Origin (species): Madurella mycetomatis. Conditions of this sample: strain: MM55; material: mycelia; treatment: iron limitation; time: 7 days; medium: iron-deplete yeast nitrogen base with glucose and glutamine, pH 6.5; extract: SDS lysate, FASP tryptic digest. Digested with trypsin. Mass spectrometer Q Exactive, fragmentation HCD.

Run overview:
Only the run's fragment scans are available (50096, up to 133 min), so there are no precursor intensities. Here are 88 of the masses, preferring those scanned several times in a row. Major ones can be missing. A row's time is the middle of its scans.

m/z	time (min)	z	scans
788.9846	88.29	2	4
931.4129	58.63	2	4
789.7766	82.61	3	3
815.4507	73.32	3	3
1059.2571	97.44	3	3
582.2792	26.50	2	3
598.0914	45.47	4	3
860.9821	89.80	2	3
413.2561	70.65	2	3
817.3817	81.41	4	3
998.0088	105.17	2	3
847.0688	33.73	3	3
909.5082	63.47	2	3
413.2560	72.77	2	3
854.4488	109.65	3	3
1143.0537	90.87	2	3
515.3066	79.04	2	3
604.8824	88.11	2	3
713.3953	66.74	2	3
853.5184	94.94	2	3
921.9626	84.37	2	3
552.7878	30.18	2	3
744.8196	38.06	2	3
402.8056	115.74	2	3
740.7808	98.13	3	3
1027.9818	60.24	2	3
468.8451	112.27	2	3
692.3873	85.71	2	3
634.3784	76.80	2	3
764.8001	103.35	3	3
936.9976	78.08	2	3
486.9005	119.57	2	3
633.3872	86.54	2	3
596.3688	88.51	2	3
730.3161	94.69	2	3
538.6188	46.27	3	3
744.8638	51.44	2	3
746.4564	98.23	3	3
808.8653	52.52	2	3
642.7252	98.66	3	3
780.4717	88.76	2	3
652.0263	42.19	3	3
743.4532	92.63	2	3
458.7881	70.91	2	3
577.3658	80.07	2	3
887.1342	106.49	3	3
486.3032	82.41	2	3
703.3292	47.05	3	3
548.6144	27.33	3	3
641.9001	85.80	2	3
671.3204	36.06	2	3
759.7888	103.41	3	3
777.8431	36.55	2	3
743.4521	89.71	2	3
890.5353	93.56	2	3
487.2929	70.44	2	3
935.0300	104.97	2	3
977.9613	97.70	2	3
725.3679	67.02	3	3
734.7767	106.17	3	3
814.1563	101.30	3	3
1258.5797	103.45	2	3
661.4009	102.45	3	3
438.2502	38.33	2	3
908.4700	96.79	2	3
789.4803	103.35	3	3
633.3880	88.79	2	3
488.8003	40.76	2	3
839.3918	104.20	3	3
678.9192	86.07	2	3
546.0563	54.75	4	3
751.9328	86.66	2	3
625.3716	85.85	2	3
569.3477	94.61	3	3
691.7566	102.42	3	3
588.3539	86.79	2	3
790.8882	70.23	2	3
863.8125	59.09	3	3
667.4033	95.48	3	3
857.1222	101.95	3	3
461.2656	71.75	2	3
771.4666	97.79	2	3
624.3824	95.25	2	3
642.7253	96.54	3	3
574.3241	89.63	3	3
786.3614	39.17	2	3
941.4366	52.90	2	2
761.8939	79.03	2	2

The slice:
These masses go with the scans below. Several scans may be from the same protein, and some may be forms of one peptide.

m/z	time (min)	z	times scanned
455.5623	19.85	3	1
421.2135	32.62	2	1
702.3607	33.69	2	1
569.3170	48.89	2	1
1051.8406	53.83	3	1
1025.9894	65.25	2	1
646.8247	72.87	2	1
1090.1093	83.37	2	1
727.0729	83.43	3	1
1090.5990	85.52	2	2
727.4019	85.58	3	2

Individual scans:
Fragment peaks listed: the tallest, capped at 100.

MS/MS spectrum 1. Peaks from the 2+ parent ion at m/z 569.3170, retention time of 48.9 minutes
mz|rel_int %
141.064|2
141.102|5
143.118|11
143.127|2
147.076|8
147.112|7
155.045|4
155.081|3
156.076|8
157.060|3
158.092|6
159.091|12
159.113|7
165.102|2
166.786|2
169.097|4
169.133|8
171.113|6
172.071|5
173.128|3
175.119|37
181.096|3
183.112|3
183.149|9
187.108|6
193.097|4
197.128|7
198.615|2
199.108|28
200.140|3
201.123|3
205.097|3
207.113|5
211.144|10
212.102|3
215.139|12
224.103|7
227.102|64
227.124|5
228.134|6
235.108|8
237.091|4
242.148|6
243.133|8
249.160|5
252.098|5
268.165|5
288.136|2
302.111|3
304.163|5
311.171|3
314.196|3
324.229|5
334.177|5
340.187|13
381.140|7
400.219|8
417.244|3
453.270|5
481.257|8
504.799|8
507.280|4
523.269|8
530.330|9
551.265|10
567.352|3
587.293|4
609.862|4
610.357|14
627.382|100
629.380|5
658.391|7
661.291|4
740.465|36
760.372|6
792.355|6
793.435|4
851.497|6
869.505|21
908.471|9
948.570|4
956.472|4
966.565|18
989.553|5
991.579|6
Best candidate: GNPELPLLER, high
From: Uncharacterized protein (MMYC01_205366, A0A175W3H1)
Marked peaks: {"b2-NH3": 155.045, "y1-NH3": 158.092, "b2": 172.071, "y1": 175.119, "b3-NH3": 252.098, "y2": 304.163, "y5²⁺": 314.196, "int LPL": 324.229, "int PEL": 340.187, "b4-NH3": 381.140, "y3-NH3": 400.219, "y3": 417.244, "int ELPL": 453.270, "y4": 530.330, "y5-NH3": 610.357, "y5": 627.382, "y6": 740.465, "y7-H2O": 851.497, "y7": 869.505, "y8": 966.565}

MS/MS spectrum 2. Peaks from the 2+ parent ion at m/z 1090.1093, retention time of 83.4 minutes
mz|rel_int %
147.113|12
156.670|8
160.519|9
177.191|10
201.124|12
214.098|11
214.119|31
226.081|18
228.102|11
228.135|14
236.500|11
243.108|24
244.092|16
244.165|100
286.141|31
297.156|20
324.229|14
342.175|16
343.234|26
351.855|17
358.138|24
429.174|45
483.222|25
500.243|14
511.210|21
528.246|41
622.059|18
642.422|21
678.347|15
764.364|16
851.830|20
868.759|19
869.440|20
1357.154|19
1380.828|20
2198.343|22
Best candidate: VNQDAVTANLNNGILSLVVPK, fairly high
From: 30 kDa heat shock protein (MMYC01_201036, A0A175WDG0)
Marked peaks: {"y1": 147.113, "b2": 214.119, "y2": 244.165, "int DAV": 286.141, "b3": 342.175, "y3": 343.234, "int NQD": 358.138, "int NQDA": 429.174, "a5": 500.243, "b5-NH3": 511.210, "b5": 528.246, "y6": 642.422, "y13": 1380.828}

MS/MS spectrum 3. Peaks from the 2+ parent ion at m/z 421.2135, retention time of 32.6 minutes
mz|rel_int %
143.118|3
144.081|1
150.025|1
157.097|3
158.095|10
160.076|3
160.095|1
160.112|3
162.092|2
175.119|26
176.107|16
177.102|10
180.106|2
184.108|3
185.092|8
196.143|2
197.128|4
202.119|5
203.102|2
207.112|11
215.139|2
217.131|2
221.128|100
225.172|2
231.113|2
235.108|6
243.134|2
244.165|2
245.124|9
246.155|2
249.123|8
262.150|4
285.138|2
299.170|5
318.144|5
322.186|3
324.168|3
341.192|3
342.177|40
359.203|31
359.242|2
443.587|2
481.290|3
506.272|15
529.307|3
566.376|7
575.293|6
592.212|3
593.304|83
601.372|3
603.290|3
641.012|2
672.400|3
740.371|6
Best candidate: TFSFPSR, high
From: 30 kDa heat shock protein (MMYC01_201036, A0A175WDG0)
Marked peaks: {"int PS-CO": 157.097, "y1": 175.119, "int PS": 185.092, "int FS-CO": 207.112, "a2": 221.128, "b2-H2O": 231.113, "int FS": 235.108, "y2-NH3": 245.124, "b2": 249.123, "y2": 262.150, "b3-H2O": 318.144, "y3-H2O": 341.192, "y3-NH3": 342.177, "y3": 359.203, "y4": 506.272, "y5-H2O": 575.293, "y5": 593.304, "y6": 740.371}

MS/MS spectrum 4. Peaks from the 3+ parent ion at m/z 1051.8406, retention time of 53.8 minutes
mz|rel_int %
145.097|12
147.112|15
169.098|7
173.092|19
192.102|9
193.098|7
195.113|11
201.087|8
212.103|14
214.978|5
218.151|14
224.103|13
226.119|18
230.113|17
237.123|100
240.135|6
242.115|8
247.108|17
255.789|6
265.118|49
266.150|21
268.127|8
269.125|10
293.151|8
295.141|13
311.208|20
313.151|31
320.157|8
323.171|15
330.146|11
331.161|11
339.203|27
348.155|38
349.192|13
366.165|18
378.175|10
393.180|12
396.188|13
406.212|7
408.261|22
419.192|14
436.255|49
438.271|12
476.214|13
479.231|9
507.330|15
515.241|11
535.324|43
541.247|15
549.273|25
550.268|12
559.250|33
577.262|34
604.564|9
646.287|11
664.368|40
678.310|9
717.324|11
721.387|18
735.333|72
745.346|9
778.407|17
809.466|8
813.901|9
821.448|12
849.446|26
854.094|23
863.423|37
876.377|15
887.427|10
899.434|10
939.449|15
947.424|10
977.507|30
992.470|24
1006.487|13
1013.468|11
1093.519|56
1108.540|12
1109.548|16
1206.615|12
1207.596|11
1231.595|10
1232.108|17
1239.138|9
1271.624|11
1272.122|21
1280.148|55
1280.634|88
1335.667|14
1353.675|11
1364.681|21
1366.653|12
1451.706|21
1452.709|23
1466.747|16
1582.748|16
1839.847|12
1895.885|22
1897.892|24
Best candidate: TYTAGTPPAGLVEGGAQMSGTITEKGEAEMAK, high
From: 30 kDa heat shock protein (MMYC01_201036, A0A175WDG0)
Marked peaks: {"y1": 147.112, "int TAG-H2O": 212.103, "y2": 218.151, "int PAG": 226.119, "int TAG": 230.113, "a2": 237.123, "b2-H2O": 247.108, "b2": 265.118, "int PPA": 266.150, "int PPAG": 323.171, "int TAGT": 331.161, "int PAGL": 339.203, "b3-H2O": 348.155, "y3": 349.192, "b3": 366.165, "b4-H2O": 419.192, "int PPAGL": 436.255, "int PAGLV": 438.271, "b5-H2O": 476.214, "int PPAGLV": 535.324, "y5": 549.273, "b6-H2O": 577.262, "y6": 678.310, "y7-H2O": 717.324, "y7": 735.333, "y8": 863.423, "b10-H2O": 899.434, "y19-H2O²⁺": 939.449, "y9": 992.470, "y10": 1093.519, "y11": 1206.615, "y25²⁺": 1231.595, "y26-NH3²⁺": 1271.624, "y26-NH3²⁺+i": 1272.122, "y26²⁺": 1280.148, "y13": 1364.681, "y14": 1451.706, "y14+i": 1452.709, "y15": 1582.748, "y19": 1895.885}

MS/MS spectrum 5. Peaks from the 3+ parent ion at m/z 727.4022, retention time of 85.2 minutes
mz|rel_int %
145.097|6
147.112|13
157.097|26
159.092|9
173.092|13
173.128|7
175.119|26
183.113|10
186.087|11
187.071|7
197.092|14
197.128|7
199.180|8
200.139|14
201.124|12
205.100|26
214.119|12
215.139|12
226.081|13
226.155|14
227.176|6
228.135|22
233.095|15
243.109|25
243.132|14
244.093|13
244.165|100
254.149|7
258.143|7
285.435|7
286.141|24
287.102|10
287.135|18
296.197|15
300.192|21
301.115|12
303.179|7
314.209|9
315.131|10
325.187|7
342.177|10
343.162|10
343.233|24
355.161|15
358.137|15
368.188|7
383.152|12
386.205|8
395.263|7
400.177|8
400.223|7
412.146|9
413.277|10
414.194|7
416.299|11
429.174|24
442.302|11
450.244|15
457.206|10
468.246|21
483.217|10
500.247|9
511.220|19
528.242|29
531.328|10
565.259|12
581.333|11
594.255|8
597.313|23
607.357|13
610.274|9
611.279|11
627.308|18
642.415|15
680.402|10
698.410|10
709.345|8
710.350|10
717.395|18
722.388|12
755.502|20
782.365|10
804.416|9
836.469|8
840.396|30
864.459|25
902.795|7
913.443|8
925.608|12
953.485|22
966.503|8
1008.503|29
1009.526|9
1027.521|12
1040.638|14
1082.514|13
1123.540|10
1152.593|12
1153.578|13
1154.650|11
Relative to scan 2, the neutral mass is about 0.98 Da heavier. Recurring here: that scan's b2, b3, b5, y1, y2, y3 and y6.
Best candidate: VNQDAVTANLNN(+0.98)GILSLVVPK, fairly high
From: 30 kDa heat shock protein (MMYC01_201036, A0A175WDG0)
Marked peaks: {"y1": 147.112, "b2-NH3": 197.092, "b2": 214.119, "y2-H2O": 226.155, "y2": 244.165, "int DAV": 286.141, "int TAN": 287.135, "int VVP": 296.197, "int SLV": 300.192, "int ILS": 314.209, "int QDA": 315.131, "b3": 342.177, "int LNN(+0.98)": 343.162, "y3": 343.233, "int NQD": 358.137, "int VTAN": 386.205, "int LSLV": 413.277, "int NQDA": 429.174, "y4": 442.302, "b4": 457.206, "a5": 500.247, "b5-NH3": 511.220, "b5": 528.242, "b6": 627.308, "y6": 642.415, "b7-H2O": 710.350, "y7": 755.502, "b8-NH3": 782.365, "b9": 913.443, "y9": 925.608, "b10-H2O": 1008.503, "y10": 1040.638, "b11-NH3": 1123.540}

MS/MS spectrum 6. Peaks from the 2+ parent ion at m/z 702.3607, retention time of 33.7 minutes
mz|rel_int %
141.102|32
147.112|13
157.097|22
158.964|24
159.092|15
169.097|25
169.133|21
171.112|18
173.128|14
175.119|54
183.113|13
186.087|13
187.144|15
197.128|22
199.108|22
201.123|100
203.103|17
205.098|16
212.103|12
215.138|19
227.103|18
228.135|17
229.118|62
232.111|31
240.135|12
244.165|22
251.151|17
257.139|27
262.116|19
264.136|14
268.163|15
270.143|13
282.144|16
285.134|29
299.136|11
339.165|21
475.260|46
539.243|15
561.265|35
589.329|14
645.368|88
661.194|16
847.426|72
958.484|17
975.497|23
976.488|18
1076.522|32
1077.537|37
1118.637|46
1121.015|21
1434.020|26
Best candidate: DLVTQSDGIAQTR, high
From: Hexaprenyl pyrophosphate synthase, mitochondrial (MMYC01_206168, A0A175VYV3)
Marked peaks: {"y1": 175.119, "a2": 201.123, "b2": 229.118, "y4": 475.260, "y6": 645.368, "y8": 847.426, "y9": 975.497, "y10": 1076.522}

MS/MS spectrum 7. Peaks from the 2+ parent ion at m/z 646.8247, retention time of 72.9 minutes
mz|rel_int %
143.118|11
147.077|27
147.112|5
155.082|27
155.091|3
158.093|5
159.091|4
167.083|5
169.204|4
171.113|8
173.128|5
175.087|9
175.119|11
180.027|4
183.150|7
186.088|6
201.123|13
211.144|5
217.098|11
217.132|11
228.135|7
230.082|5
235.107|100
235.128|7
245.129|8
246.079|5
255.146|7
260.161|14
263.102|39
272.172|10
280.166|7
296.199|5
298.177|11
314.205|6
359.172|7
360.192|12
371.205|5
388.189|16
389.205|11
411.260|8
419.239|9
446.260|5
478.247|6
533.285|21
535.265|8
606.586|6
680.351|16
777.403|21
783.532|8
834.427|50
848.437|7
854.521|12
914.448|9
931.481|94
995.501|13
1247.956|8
Best candidate: DFVPGPFNFPR, high
From: Uncharacterized protein (MMYC01_205366, A0A175W3H1)
Marked peaks: {"int PG": 155.082, "y1-NH3": 158.093, "y1": 175.119, "int PF-CO": 217.132, "a2": 235.107, "int PF": 245.129, "y2-NH3": 255.146, "b2": 263.102, "y2": 272.172, "int PFN": 359.172, "y6²⁺": 389.205, "y3": 419.239, "y4": 533.285, "y5": 680.351, "y6": 777.403, "y7": 834.427, "y8-NH3": 914.448, "y8": 931.481}

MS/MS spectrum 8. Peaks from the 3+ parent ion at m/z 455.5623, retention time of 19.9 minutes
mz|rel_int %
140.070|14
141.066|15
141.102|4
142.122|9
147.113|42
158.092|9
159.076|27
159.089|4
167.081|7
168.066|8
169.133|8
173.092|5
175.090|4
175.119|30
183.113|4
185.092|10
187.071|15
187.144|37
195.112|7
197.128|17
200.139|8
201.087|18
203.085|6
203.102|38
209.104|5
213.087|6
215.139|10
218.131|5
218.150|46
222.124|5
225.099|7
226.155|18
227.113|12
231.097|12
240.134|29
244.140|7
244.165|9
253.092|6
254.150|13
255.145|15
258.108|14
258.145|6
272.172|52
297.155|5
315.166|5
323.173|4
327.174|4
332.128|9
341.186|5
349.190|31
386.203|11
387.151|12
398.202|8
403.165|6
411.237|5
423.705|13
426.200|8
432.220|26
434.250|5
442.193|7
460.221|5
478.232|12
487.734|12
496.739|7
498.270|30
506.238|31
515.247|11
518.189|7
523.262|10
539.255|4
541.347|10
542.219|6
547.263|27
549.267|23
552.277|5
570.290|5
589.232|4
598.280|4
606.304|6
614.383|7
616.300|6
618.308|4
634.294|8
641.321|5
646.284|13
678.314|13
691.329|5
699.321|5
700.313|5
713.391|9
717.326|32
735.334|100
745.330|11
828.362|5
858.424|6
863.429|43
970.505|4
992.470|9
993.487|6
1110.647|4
Against scan 4, the neutral mass is about 1788.83 Da lighter. Shared peaks include scan 4's y1, y2, y3, y5, y6, y7, y8 and y9.
Best candidate: GTITEKGEAEMAK, high
From: 30 kDa heat shock protein (MMYC01_201036, A0A175WDG0)
Marked peaks: {"b2-H2O": 141.066, "y1": 147.113, "b2": 159.076, "y2-H2O": 200.139, "y2": 218.150, "a3": 244.165, "b3-H2O": 254.150, "int GEA": 258.108, "int EKG-H2O": 297.155, "int EKG": 315.166, "int AEM": 332.128, "y3": 349.190, "int KGEA": 386.203, "int GEAE": 387.151, "int AEMA": 403.165, "y8-NH3²⁺": 423.705, "y8²⁺": 432.220, "y4-H2O": 460.221, "y4": 478.232, "y9-H2O²⁺": 487.734, "y9²⁺": 496.739, "y10²⁺": 547.263, "y5": 549.267, "y6": 678.314, "y7-H2O": 717.326, "y7": 735.334, "y8": 863.429, "y9": 992.470}

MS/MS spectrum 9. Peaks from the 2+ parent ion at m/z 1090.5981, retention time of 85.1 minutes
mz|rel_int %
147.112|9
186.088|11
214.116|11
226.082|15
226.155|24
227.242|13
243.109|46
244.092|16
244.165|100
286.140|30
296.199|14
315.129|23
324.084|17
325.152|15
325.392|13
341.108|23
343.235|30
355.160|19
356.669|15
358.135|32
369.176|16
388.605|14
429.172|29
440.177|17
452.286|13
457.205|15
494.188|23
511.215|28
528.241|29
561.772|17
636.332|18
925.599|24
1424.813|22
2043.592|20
Same neutral mass as scan 5, at another charge and at about the same time. Shared peaks include scan 5's b2, b4, b5, y1, y2, y3 and y9.
Best candidate: VNQDAVTANLNN(+0.98)GILSLVVPK, medium; alternatively VNQDAVTAN(+0.98)LNNGILSLVVPK, very low
From: 30 kDa heat shock protein (MMYC01_201036, A0A175WDG0)
Marked peaks for the first candidate: {"y1": 147.112, "b2": 214.116, "y2-H2O": 226.155, "y2": 244.165, "int DAV": 286.140, "int VVP": 296.199, "int QDA": 315.129, "b3-NH3": 325.152, "y3": 343.235, "int NQD": 358.135, "int NQDA": 429.172, "b4-NH3": 440.177, "b4": 457.205, "b5-NH3": 511.215, "b5": 528.241, "y9": 925.599}

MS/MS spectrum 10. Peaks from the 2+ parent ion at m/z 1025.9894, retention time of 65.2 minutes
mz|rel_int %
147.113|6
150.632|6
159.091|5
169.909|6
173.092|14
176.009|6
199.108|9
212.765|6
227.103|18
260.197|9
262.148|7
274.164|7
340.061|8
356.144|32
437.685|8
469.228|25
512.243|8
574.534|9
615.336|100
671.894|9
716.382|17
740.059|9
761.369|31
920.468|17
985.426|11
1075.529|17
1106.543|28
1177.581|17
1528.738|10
Best candidate: ATTGDGSGNLAWGFTPEELK, fairly high
From: Uncharacterized protein (MMYC01_205366, A0A175W3H1)
Marked peaks: {"y1": 147.113, "imm W": 159.091, "b2": 173.092, "int TP": 199.108, "int PE": 227.103, "y2": 260.197, "int PEE": 356.144, "int PEEL": 469.228, "y5": 615.336, "y6": 716.382, "y8": 920.468, "y9": 1106.543, "y10": 1177.581}

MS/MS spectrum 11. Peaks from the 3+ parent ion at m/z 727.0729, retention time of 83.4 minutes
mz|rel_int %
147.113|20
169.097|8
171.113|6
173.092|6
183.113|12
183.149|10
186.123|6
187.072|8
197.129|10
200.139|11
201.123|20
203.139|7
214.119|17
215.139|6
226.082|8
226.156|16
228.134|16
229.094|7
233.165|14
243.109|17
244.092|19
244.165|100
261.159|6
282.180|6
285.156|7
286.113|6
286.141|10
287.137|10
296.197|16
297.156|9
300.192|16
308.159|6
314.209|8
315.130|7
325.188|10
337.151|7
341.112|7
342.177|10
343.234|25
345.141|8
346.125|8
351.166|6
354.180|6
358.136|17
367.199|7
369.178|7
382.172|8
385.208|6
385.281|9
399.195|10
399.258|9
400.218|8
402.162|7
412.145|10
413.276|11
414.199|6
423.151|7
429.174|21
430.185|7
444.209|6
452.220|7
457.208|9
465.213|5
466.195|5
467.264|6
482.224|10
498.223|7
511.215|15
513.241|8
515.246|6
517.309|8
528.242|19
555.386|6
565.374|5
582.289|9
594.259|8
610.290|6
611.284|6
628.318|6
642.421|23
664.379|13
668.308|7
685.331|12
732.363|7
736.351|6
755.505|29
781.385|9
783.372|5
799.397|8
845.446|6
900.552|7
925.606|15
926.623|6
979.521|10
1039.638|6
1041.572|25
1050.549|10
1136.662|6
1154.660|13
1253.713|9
The same neutral mass as scan 2, at another charge and at about the same time. Shared peaks include that scan's b2, b3, b5, y1, y2, y3 and y6.
Best candidate: VNQDAVTANLNNGILSLVVPK, high
From: 30 kDa heat shock protein (MMYC01_201036, A0A175WDG0)
Marked peaks: {"y1": 147.113, "a2": 186.123, "b2": 214.119, "y2-H2O": 226.156, "y2": 244.165, "int SLV-H2O": 282.180, "int NGI": 285.156, "int NNG": 286.113, "int DAV": 286.141, "int TAN": 287.137, "int VVP": 296.197, "int SLV": 300.192, "int ILS": 314.209, "int QDA": 315.130, "b3": 342.177, "y3": 343.234, "int NQD": 358.136, "int SLVV": 399.258, "int TANL": 400.218, "int LSLV": 413.276, "int QDAV": 414.199, "int NQDA": 429.174, "b4": 457.208, "b5-NH3": 511.215, "b5": 528.242, "y5": 555.386, "b6-NH3": 610.290, "y6": 642.421, "y7": 755.505, "b8-H2O": 781.385, "b8": 799.397, "y9": 925.606, "y11-NH3": 1136.662}

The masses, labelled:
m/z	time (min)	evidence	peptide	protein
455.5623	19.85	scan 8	GTITEKGEAEMAK	30 kDa heat shock protein (A0A175WDG0)
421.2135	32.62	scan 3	TFSFPSR	30 kDa heat shock protein (A0A175WDG0)
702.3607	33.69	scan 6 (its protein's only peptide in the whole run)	DLVTQSDGIAQTR	Hexaprenyl pyrophosphate synthase, mitochondrial (A0A175VYV3) (rests on one peptide)
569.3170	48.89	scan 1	GNPELPLLER	Uncharacterized protein (A0A175W3H1)
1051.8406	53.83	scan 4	TYTAGTPPAGLVEGGAQMSGTITEKGEAEMAK	30 kDa heat shock protein (A0A175WDG0)
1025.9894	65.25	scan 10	ATTGDGSGNLAWGFTPEELK	Uncharacterized protein (A0A175W3H1)
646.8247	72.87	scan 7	DFVPGPFNFPR	Uncharacterized protein (A0A175W3H1)
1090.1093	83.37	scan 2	VNQDAVTANLNNGILSLVVPK	30 kDa heat shock protein (A0A175WDG0)
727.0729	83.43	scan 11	VNQDAVTANLNNGILSLVVPK	30 kDa heat shock protein (A0A175WDG0)
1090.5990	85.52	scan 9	VNQDAVTANLNN(+0.98)GILSLVVPK (uncertain)	30 kDa heat shock protein (A0A175WDG0)
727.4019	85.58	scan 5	VNQDAVTANLNN(+0.98)GILSLVVPK	30 kDa heat shock protein (A0A175WDG0)

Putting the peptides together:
- Scans 1, 7 and 10: 3 peptides of Uncharacterized protein (MMYC01_205366, A0A175W3H1). These scans cover residues 110-120, 174-183 and 281-300 of its 353 residues.
- Scans 2, 3, 4, 5, 8, 9 and 11: 4 peptides of 30 kDa heat shock protein (MMYC01_201036, A0A175WDG0). These scans cover residues 96-127 and 168-195 of its 207 residues.